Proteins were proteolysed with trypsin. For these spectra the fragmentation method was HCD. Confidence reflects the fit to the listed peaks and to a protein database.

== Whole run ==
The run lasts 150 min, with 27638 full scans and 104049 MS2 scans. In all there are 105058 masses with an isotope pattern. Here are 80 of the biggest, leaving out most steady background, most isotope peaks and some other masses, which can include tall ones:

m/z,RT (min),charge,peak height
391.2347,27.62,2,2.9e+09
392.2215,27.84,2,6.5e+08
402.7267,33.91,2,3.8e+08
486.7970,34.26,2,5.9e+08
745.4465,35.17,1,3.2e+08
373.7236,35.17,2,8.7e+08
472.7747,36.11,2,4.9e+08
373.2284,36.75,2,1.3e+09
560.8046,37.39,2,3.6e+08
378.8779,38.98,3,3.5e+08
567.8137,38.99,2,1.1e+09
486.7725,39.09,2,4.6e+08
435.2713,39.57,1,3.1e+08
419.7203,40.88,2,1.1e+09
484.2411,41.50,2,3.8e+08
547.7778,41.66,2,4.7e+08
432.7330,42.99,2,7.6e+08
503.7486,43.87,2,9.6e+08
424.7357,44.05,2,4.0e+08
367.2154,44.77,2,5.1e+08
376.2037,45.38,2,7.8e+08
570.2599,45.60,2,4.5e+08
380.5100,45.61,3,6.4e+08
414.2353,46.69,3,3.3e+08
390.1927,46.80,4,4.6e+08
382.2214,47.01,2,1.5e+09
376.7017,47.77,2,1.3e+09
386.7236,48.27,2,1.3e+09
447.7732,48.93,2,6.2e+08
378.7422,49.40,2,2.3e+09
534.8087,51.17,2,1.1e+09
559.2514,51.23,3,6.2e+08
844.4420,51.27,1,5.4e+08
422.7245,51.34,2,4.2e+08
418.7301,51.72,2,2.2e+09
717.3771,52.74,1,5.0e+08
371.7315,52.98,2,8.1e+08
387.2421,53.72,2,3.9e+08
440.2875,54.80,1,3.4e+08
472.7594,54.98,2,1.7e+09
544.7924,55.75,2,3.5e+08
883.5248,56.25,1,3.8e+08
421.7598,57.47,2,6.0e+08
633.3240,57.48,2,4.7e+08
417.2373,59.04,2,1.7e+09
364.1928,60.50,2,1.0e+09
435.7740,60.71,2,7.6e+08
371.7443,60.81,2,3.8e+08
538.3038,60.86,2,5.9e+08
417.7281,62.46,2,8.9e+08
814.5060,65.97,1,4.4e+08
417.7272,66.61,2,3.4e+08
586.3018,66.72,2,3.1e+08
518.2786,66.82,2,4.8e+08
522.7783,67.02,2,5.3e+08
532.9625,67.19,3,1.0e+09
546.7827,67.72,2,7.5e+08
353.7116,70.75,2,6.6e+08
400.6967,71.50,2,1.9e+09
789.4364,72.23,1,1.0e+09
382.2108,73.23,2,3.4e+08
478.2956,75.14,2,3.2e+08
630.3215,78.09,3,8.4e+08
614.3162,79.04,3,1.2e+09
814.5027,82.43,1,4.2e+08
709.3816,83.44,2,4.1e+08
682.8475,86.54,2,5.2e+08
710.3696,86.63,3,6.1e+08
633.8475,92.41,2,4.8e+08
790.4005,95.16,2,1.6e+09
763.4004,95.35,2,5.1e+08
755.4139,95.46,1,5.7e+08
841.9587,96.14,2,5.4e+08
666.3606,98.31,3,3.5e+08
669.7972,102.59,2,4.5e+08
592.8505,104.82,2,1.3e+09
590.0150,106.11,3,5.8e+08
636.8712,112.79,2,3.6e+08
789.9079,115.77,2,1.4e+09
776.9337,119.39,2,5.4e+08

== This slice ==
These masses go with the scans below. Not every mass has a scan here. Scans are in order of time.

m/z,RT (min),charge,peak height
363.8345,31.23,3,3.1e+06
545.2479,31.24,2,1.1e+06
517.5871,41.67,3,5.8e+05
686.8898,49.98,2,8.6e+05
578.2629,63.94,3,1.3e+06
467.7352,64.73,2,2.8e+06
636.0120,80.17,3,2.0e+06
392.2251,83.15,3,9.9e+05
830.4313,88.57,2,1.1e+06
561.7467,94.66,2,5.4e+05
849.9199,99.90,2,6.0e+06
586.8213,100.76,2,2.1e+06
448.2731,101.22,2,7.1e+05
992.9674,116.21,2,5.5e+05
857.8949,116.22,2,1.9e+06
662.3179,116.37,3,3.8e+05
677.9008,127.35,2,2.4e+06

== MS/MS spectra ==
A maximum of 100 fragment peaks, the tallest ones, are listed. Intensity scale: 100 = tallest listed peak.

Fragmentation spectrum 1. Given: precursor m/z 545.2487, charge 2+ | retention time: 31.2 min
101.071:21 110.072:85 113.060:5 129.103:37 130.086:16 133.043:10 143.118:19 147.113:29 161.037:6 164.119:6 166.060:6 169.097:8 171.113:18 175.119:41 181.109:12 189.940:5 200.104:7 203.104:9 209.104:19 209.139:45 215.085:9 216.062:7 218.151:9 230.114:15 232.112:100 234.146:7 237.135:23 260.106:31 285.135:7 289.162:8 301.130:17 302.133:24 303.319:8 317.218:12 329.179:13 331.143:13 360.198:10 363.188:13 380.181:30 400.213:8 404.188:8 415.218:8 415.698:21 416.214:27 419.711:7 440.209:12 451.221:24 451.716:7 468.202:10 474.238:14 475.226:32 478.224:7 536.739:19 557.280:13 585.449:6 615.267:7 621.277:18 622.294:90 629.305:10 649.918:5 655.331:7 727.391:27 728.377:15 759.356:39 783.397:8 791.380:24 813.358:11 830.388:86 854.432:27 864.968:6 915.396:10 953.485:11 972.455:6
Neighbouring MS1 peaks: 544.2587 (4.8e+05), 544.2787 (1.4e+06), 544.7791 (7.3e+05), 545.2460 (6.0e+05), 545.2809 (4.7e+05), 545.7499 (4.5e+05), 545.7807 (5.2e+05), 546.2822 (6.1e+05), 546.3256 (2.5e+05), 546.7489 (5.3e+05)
Interpretation: C(cam)VAHFANDR
How sure: 99%
Fragment ions: {"y1+": 175.119, "y3+": 404.188, "y4+": 475.226, "y5+": 622.294, "y6+": 759.356, "y6++": 380.181, "y7+": 830.388, "y7++": 415.698, "b2+": 260.106, "b3+": 331.143, "b4+": 468.202, "b5+": 615.267, "y7-NH3+": 813.358, "a1+": 133.043, "a2+": 232.112, "a4+": 440.209, "precursor-NH3++": 536.739, "int(VA-CO)": 143.118, "int(VA)": 171.113, "int(AH-CO)": 181.109, "int(AH)": 209.104, "int(HF)": 285.135, "immonium H": 110.072}

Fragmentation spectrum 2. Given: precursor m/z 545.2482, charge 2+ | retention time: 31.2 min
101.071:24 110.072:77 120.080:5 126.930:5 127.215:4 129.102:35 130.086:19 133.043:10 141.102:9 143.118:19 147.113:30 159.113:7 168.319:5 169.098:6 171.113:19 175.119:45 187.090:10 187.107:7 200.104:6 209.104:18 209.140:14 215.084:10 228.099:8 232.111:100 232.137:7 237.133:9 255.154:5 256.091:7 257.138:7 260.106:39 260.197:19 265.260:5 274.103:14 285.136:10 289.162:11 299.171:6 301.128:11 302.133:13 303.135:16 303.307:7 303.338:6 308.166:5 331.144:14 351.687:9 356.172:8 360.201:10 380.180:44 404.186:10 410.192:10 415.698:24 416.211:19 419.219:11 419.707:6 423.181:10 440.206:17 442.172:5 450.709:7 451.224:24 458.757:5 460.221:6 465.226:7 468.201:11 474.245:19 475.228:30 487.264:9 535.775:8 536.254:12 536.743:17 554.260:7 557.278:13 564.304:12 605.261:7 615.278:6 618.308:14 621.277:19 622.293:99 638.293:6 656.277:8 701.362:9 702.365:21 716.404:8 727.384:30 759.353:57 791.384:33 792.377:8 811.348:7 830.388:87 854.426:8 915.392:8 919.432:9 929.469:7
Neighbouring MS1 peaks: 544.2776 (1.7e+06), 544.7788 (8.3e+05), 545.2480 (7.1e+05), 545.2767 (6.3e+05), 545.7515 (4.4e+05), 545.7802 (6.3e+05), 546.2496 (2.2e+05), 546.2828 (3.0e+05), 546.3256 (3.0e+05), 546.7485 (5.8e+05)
The same precursor as scan 1 and at about the same time. Shared peaks include that scan's y1+, y3+, y4+, y5+, y6+, y6++, y7+ and y7++.
Interpretation: C(cam)VAHFANDR
How sure: 99%
Fragment ions: {"y1+": 175.119, "y3+": 404.186, "y4+": 475.228, "y5+": 622.293, "y6+": 759.353, "y6++": 380.180, "y7+": 830.388, "y7++": 415.698, "y8+": 929.469, "y8++": 465.226, "b2+": 260.106, "b3+": 331.144, "b4+": 468.201, "b5+": 615.278, "y5-NH3+": 605.261, "y5-NH3++": 303.135, "a1+": 133.043, "a2+": 232.111, "a4+": 440.206, "precursor-NH3++": 536.743, "int(VA-CO)": 143.118, "int(VA)": 171.113, "int(AH)": 209.104, "int(HF-CO)": 257.138, "int(HF)": 285.136, "int(AHF)": 356.172, "immonium H": 110.072, "immonium F": 120.080}

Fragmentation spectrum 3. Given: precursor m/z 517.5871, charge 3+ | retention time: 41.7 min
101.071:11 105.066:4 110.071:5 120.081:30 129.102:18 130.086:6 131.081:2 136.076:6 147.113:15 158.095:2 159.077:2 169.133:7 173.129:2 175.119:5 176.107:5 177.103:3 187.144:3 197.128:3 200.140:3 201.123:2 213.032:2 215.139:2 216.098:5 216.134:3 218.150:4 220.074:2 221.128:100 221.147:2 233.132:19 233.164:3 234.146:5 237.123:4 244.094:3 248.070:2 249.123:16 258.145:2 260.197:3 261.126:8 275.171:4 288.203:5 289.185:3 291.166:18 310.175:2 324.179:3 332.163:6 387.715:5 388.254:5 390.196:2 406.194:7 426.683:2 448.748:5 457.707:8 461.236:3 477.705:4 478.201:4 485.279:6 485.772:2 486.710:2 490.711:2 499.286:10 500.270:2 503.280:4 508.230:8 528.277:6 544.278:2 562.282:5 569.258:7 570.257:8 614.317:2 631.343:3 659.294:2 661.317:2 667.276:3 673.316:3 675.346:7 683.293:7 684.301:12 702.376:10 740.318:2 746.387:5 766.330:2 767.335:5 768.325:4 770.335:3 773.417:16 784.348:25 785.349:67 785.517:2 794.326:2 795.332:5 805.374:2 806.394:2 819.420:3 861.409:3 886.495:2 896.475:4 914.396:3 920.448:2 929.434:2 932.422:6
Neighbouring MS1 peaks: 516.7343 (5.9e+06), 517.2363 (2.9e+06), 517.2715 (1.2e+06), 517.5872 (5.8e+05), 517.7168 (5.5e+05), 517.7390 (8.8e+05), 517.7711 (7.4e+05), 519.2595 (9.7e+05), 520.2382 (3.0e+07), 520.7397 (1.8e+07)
Interpretation: IREEFADQTANEK
How sure: 90%
Fragment ions: {"y1+": 147.113, "y3+": 390.196, "y4+": 461.236, "y5+": 562.282, "y7+": 805.374, "b4+": 528.277, "b5+": 675.346, "b6+": 746.387, "b7+": 861.409, "y1-H2O+": 129.102, "y1-NH3+": 130.086, "y2-H2O+": 258.145, "y5-H2O+": 544.278, "y6-NH3+": 673.316, "immonium Q": 101.071, "immonium F": 120.081}

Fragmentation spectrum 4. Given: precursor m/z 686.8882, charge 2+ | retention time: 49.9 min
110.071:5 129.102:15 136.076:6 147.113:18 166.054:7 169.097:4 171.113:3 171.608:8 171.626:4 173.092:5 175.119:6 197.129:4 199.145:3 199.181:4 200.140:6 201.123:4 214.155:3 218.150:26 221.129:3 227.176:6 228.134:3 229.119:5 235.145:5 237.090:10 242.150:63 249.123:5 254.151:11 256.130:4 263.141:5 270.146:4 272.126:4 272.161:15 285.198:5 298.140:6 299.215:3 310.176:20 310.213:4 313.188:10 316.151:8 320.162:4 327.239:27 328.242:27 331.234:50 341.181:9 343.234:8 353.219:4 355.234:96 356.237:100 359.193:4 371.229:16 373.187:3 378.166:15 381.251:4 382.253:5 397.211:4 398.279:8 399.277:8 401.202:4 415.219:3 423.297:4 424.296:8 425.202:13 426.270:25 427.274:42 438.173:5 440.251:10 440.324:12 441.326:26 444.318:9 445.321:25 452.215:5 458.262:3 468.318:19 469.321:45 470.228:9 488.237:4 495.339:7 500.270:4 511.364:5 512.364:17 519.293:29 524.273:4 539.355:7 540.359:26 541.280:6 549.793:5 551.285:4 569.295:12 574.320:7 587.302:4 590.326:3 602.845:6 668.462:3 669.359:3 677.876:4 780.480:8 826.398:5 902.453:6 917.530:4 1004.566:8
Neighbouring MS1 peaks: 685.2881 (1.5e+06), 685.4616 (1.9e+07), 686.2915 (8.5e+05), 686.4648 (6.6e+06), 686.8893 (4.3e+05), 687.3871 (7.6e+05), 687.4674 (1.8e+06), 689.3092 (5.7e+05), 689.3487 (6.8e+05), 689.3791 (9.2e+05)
Interpretation: PASLSHHEILLR
How sure: 35%
Fragment ions: {"y1+": 175.119, "y6+": 780.480, "y7+": 917.530, "y8+": 1004.566, "y10++": 602.845, "b2+": 169.097, "b3+": 256.130, "a3+": 228.134, "immonium H": 110.071}

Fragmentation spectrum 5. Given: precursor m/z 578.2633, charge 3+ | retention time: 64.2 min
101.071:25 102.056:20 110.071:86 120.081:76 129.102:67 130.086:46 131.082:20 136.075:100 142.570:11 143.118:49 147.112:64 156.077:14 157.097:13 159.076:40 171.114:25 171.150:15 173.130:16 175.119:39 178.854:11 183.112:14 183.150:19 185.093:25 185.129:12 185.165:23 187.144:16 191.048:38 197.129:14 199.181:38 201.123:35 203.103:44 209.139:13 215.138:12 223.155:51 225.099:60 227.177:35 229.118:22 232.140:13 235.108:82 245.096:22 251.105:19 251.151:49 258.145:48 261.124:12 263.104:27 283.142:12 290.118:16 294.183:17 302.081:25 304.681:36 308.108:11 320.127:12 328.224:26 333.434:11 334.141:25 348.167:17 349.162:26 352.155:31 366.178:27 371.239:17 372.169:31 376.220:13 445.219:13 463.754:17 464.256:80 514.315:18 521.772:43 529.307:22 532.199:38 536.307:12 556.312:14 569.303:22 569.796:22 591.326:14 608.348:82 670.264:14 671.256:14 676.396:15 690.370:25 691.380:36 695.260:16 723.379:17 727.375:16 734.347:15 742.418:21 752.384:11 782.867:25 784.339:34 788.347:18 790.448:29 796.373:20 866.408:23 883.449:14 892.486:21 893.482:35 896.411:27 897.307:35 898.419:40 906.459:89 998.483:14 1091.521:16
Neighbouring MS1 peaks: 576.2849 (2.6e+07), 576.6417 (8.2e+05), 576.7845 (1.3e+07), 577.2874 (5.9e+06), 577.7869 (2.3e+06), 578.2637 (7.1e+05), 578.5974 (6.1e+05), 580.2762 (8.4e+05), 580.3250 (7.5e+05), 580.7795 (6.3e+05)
Interpretation: SHFC(cam)YSDLDPNHIK
How sure: 99%
Fragment ions: {"y1+": 147.112, "y5+": 608.348, "y5++": 304.681, "y6+": 723.379, "b2+": 225.099, "b3+": 372.169, "b4+": 532.199, "b5+": 695.260, "b7+": 897.307, "y1-H2O+": 129.102, "y1-NH3+": 130.086, "y5-NH3+": 591.326, "int(PNH)": 349.162, "immonium H": 110.071, "immonium F": 120.081, "immonium Y": 136.075}

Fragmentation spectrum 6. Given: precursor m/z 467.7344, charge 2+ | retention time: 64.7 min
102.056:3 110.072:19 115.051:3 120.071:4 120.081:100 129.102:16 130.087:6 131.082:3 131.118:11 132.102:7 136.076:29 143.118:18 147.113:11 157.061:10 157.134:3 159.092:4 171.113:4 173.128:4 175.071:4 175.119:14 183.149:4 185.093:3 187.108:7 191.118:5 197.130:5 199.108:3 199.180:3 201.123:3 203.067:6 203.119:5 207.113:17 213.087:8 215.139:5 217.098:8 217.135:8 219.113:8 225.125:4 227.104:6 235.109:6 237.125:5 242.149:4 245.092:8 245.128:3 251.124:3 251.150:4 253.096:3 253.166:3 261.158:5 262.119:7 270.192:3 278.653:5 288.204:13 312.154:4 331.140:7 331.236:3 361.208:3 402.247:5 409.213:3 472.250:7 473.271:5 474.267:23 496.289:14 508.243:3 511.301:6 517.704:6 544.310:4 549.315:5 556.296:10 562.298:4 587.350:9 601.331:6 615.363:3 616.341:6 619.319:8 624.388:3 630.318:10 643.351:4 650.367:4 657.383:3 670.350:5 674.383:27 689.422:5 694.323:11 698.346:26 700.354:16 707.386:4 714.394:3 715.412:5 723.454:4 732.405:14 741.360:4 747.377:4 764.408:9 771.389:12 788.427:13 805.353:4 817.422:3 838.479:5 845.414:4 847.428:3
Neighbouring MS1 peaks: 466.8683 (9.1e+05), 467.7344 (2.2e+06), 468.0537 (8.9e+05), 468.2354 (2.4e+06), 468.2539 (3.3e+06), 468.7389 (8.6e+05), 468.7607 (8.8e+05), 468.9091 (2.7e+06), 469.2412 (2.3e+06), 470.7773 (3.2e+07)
Interpretation: SDLRPEFA
How sure: 90%
Fragment ions: {"y2+": 237.125, "y5+": 619.319, "y6+": 732.405, "y7+": 847.428, "b2+": 203.067, "b4+": 472.250, "b6+": 698.346, "b7+": 845.414, "y2-H2O+": 219.113, "y6-H2O+": 714.394, "a2+": 175.071, "a6+": 670.350, "a7+": 817.422, "int(LRPE)": 496.289, "immonium E": 102.056, "immonium F": 120.081}

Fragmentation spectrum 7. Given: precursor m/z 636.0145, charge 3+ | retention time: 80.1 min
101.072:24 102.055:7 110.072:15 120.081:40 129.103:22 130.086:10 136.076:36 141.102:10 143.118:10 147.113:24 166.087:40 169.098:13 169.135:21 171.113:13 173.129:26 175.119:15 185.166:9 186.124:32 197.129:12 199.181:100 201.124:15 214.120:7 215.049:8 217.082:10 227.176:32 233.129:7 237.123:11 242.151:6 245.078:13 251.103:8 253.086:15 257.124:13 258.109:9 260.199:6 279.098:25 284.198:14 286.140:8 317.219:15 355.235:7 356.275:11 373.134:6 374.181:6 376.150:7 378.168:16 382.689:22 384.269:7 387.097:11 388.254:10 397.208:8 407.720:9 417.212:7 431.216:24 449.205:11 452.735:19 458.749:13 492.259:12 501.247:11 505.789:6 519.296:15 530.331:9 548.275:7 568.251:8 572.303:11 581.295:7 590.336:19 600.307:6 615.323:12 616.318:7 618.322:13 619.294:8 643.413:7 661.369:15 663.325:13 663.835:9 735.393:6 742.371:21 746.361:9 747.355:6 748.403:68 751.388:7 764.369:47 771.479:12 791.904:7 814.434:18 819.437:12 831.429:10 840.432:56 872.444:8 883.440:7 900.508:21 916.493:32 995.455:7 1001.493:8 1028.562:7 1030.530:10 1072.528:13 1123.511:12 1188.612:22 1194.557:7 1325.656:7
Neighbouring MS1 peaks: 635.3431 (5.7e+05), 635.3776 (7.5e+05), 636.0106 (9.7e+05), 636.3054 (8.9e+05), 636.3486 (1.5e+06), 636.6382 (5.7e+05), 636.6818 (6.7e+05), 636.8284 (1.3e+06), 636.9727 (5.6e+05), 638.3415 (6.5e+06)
Interpretation: LIPVSAHGTNPASAAMAGLK
How sure: 99%
Fragment ions: {"y1+": 147.113, "y2+": 260.199, "y3+": 317.219, "y4+": 388.254, "y5+": 519.296, "y6+": 590.336, "y7+": 661.369, "y8+": 748.403, "y9+": 819.437, "y10+": 916.493, "y10++": 458.749, "y11+": 1030.530, "y13+": 1188.612, "y14+": 1325.656, "y14++": 663.325, "y16++": 742.371, "y17++": 791.904, "y18++": 840.432, "b2+": 227.176, "y1-H2O+": 129.103, "y1-NH3+": 130.086, "y18-H2O++": 831.429, "b16-NH3++": 751.388, "a2+": 199.181, "int(AGL)": 242.151, "int(PVSAH)": 492.259, "immonium H": 110.072}

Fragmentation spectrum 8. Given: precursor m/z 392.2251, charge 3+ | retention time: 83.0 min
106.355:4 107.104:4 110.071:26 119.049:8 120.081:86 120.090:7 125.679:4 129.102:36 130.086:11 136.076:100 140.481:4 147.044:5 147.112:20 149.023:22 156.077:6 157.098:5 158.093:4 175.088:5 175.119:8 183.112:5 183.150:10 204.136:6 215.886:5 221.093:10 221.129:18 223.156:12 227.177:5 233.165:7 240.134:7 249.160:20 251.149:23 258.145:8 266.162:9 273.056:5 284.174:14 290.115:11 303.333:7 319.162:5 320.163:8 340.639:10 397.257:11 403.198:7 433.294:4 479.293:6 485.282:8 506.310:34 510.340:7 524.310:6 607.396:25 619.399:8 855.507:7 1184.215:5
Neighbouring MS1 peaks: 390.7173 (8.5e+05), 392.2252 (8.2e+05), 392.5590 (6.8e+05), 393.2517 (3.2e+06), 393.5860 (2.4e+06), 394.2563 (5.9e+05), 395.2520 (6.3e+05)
Interpretation: YGVTFPILHK
How sure: 99%
Fragment ions: {"y1+": 147.112, "y2+": 284.174, "y3+": 397.257, "y4+": 510.340, "y5+": 607.396, "y7+": 855.507, "y9++": 506.310, "b2+": 221.093, "b3+": 320.163, "y1-H2O+": 129.102, "y1-NH3+": 130.086, "y2-H2O+": 266.162, "b4-H2O+": 403.198, "int(GV)": 157.098, "int(LH-CO)": 223.156, "int(IL)": 227.177, "int(GVT-H2O)": 240.134, "int(LH)": 251.149, "int(GVT)": 258.145, "immonium H": 110.071, "immonium F": 120.081, "immonium Y": 136.076}

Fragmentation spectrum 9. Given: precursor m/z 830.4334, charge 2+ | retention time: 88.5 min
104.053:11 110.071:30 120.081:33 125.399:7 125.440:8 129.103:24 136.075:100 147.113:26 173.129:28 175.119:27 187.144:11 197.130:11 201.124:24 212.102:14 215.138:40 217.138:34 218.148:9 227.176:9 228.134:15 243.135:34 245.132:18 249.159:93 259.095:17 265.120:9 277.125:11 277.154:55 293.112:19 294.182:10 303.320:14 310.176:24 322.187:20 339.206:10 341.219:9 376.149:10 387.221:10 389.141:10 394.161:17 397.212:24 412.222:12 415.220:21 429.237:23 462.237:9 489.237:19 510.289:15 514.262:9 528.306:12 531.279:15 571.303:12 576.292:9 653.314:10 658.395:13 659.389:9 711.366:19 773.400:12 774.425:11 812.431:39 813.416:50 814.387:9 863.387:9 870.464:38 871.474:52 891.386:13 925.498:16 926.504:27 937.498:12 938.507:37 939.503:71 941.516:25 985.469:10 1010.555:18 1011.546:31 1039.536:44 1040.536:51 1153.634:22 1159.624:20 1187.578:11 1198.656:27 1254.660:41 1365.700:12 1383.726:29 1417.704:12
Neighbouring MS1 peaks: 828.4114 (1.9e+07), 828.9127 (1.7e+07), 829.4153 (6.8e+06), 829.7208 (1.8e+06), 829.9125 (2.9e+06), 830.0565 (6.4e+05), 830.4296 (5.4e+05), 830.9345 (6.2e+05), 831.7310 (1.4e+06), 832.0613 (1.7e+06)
Interpretation: IYETLN(deam)LTNSTVYK
How sure: 90%
Also possible: IYETLNLTNSTVYK selected as M+1 [10%]
Fragment ions (first sequence): {"y1+": 147.113, "y2+": 310.176, "y4+": 510.289, "y6+": 711.366, "y8+": 925.498, "y9+": 1040.536, "y11+": 1254.660, "b2+": 277.154, "y1-H2O+": 129.103, "y12-H2O+": 1365.700, "b4-H2O+": 489.237, "a2+": 249.159, "int(YET-H2O)": 376.149, "int(YET)": 394.161, "immonium Y": 136.075}

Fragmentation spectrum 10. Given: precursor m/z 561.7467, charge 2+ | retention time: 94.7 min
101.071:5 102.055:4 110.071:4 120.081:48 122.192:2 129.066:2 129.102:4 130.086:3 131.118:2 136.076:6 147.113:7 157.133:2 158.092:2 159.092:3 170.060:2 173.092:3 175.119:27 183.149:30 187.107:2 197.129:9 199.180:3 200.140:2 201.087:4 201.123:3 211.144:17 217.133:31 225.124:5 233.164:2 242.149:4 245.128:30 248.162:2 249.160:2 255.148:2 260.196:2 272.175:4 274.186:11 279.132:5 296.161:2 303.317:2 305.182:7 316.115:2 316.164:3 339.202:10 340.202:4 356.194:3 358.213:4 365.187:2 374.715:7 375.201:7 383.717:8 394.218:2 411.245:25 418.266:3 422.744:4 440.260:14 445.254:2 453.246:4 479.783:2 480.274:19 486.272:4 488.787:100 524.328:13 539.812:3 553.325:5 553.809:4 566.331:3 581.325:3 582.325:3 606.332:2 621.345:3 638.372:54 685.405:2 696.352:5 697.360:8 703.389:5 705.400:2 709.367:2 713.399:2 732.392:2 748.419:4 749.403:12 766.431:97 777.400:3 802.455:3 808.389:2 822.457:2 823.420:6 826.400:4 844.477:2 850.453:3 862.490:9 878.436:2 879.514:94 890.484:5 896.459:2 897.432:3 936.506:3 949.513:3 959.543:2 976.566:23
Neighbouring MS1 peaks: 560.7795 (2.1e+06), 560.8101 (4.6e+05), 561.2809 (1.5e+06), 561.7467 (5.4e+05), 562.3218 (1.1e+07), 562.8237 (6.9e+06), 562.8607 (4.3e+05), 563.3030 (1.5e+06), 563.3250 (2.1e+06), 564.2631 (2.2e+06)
Interpretation: no peptide assigned

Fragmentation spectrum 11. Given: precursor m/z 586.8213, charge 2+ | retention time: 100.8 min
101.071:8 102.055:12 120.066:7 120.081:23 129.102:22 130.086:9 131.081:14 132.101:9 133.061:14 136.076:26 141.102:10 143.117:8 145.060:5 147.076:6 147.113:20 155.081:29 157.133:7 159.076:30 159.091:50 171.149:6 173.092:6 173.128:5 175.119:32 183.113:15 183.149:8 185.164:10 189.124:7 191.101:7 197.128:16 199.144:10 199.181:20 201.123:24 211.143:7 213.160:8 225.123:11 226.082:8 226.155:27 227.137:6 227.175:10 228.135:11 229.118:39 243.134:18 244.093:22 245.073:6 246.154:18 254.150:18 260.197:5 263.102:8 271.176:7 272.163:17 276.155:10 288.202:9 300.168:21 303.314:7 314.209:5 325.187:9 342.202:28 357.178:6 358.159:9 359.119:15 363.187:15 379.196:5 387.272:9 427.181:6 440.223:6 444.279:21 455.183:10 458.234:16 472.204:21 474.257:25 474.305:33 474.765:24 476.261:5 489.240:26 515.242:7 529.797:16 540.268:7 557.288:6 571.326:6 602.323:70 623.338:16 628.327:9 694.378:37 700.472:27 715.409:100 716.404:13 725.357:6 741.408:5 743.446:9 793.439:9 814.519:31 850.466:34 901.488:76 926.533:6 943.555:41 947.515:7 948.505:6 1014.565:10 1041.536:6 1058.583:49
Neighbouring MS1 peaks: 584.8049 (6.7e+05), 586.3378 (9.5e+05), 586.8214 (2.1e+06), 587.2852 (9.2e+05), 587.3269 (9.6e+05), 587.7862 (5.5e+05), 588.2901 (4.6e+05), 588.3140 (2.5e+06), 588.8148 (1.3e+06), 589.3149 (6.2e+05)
Interpretation: SALWLLNEAR
How sure: 99%
Fragment ions: {"y1+": 175.119, "y2+": 246.154, "y4+": 489.240, "y5+": 602.323, "y6+": 715.409, "y7+": 901.488, "y8+": 1014.565, "b2+": 159.076, "b3+": 272.163, "b4+": 458.234, "b5+": 571.326, "b3-H2O+": 254.150, "b4-H2O+": 440.223, "a2+": 131.081, "int(LNE)": 357.178, "immonium E": 102.055, "immonium W": 159.091}

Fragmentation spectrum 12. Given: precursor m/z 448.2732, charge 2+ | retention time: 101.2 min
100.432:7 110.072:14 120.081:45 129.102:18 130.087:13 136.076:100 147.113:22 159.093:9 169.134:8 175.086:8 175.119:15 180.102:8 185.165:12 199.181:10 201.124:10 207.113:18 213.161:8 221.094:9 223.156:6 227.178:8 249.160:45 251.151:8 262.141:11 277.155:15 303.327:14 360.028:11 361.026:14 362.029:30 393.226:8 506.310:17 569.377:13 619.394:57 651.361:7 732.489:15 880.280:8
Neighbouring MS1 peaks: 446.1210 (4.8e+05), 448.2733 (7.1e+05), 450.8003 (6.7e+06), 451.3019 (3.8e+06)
Interpretation: YLLLFAR
How sure: 98%
Fragment ions: {"y1+": 175.119, "y3+": 393.226, "y4+": 506.310, "y5+": 619.394, "b2+": 277.155, "a2+": 249.160, "int(LL-CO)": 199.181, "int(LL)": 227.178, "immonium F": 120.081, "immonium Y": 136.076}

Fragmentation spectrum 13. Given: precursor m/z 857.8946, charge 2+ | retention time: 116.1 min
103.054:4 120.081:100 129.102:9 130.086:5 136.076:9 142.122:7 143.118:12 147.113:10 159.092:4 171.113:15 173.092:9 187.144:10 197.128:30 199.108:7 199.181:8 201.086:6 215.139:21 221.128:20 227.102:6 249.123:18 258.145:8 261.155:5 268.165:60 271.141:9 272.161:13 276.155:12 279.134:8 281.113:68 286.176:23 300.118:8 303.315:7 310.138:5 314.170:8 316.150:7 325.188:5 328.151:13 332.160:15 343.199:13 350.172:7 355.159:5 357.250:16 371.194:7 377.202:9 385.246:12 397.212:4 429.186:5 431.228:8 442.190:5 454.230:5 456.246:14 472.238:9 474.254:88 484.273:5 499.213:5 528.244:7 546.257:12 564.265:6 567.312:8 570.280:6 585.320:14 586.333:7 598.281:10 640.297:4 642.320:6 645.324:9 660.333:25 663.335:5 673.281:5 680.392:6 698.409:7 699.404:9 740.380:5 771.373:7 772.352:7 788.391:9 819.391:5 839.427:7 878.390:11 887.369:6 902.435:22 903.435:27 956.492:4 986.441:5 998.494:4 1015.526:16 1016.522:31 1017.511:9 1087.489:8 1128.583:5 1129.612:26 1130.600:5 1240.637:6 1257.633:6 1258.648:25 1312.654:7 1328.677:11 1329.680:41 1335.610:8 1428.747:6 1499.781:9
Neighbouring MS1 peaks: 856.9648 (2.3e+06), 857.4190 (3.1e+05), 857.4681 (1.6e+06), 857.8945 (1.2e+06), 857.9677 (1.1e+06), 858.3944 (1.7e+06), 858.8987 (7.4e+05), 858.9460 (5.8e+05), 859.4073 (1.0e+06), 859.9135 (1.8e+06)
Interpretation: TFTVDVSSPTENGVFD
How sure: 90%
Fragment ions: {"y2+": 281.113, "y8+": 878.390, "b2+": 249.123, "b3+": 350.172, "b5+": 564.265, "b6+": 663.335, "b13+": 1335.610, "b3-H2O+": 332.160, "b4-H2O+": 431.228, "b5-H2O+": 546.257, "b6-H2O+": 645.324, "b8-H2O+": 819.391, "a2+": 221.128, "int(NGV)": 271.141, "int(PTE-H2O)": 310.138, "int(VDV)": 314.170, "int(TVD)": 316.150, "int(PTE)": 328.151, "int(VSSP)": 371.194, "int(PTEN)": 442.190, "int(PTENG)": 499.213, "int(PTENGV)": 598.281, "immonium F": 120.081}

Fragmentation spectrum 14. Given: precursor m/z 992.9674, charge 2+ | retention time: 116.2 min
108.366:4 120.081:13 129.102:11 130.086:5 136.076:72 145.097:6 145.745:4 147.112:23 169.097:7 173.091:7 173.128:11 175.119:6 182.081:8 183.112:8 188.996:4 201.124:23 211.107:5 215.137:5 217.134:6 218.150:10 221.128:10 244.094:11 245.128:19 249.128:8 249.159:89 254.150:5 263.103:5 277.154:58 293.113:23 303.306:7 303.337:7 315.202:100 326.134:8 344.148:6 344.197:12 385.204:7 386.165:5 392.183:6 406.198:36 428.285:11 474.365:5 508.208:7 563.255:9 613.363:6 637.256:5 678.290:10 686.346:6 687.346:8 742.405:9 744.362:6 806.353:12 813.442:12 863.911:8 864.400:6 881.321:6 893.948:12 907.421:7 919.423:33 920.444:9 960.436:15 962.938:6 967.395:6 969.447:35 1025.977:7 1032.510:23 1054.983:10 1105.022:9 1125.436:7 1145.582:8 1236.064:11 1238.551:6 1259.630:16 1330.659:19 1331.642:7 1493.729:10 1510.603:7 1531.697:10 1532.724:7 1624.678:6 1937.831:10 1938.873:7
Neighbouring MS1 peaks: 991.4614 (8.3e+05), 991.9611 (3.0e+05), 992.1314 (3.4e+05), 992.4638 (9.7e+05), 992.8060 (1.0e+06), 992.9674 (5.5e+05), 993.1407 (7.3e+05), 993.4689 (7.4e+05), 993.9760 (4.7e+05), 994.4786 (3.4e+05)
Interpretation: TFDQYANLILQDC(cam)VER
How sure: 90%
Fragment ions: {"y1+": 175.119, "y4+": 563.255, "y5+": 678.290, "y6+": 806.353, "y7+": 919.423, "y8+": 1032.510, "y9+": 1145.582, "y10+": 1259.630, "y11+": 1330.659, "y12+": 1493.729, "b2+": 249.128, "b5-H2O+": 637.256, "a2+": 221.128, "immonium F": 120.081, "immonium Y": 136.076}

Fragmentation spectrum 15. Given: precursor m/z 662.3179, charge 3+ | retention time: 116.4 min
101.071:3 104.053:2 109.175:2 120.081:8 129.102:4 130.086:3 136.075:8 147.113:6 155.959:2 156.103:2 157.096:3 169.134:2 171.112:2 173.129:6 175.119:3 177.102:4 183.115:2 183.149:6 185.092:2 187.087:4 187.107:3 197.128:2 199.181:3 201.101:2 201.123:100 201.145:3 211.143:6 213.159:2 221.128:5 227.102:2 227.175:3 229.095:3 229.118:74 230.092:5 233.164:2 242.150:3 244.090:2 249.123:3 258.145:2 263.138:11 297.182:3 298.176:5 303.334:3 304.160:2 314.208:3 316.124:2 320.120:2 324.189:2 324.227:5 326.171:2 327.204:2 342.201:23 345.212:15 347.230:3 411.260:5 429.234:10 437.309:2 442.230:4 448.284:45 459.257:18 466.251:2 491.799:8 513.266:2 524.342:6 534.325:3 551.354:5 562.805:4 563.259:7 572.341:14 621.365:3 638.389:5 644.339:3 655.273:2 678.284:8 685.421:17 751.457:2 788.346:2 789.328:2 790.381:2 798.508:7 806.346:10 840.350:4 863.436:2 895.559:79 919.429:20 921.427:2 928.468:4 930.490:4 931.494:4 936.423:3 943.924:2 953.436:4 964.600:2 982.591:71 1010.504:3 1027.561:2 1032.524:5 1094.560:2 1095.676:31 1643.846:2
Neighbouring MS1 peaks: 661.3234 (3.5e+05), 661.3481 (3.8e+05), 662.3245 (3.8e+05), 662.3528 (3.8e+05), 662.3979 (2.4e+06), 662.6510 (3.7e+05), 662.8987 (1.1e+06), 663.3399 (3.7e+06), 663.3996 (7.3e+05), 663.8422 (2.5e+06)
Same neutral mass as scan 14, in a different charge state and at about the same time. Shared peaks include that scan's b2+, y1+, y4+, y5+, y6+, y7+ and y8+.
Interpretation: TFDQYANLILQDC(cam)VER
How sure: 90%
Fragment ions: {"y1+": 175.119, "y2+": 304.160, "y4+": 563.259, "y5+": 678.284, "y6+": 806.346, "y7+": 919.429, "y8+": 1032.524, "b2+": 249.123, "b5+": 655.273, "b7+": 840.350, "b8+": 953.436, "y6-NH3+": 789.328, "a2+": 221.128, "immonium Q": 101.071, "immonium F": 120.081, "immonium Y": 136.075}
Probable co-eluting peptide: DIISPLLLNPTK/2 at m/z 662.40, with y1+ 147.113, b2+ 229.118, b3+ 342.201, y3+ 345.212, b4+ 429.234, y4+ 459.257, y5+ 572.341, y6+ 685.421, y7+ 798.508, y8+ 895.559, y9+ 982.591, y10+ 1095.676

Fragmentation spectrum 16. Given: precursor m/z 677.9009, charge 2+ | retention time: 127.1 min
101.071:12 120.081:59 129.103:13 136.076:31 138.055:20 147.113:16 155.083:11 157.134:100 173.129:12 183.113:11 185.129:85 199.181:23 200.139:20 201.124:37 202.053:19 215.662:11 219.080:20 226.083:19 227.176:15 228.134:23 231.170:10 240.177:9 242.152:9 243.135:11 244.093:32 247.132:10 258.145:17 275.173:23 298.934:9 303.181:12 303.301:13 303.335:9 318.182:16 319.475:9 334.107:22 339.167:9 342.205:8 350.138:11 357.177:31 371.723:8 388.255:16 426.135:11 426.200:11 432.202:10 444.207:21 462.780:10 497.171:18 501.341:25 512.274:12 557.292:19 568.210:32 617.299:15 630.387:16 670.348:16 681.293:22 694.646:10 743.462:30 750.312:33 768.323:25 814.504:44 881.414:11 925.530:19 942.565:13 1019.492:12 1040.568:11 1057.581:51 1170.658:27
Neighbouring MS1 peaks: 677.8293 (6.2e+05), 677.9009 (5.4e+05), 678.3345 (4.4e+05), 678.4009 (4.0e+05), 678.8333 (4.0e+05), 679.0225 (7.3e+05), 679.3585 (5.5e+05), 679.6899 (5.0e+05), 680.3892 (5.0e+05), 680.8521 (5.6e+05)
Interpretation: ALLDQALELIQK
How sure: 99%
Fragment ions: {"y1+": 147.113, "y2+": 275.173, "y3+": 388.255, "y4+": 501.341, "y5+": 630.387, "y6+": 743.462, "y7+": 814.504, "y8+": 942.565, "y9+": 1057.581, "y10+": 1170.658, "b2+": 185.129, "y1-H2O+": 129.103, "y2-NH3+": 258.145, "y8-NH3+": 925.530, "y8-H2O++": 462.780, "y9-NH3+": 1040.568, "a2+": 157.134, "int(LLD)": 342.205, "int(LDQ)": 357.177, "immonium Q": 101.071}

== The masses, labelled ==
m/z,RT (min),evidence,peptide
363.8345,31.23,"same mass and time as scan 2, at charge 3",C(cam)VAHFANDR
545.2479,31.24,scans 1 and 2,C(cam)VAHFANDR
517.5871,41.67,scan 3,IREEFADQTANEK
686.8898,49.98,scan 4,PASLSHHEILLR (only a guess)
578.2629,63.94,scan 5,SHFC(cam)YSDLDPNHIK
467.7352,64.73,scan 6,SDLRPEFA
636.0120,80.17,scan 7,LIPVSAHGTNPASAAMAGLK
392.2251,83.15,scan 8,YGVTFPILHK
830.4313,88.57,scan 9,IYETLN(deam)LTNSTVYK
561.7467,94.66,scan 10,unlabelled
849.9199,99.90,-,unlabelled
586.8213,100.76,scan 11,SALWLLNEAR
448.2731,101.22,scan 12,YLLLFAR
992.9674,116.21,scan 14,TFDQYANLILQDC(cam)VER
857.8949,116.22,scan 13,TFTVDVSSPTENGVFD
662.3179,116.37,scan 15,TFDQYANLILQDC(cam)VER
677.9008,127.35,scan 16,ALLDQALELIQK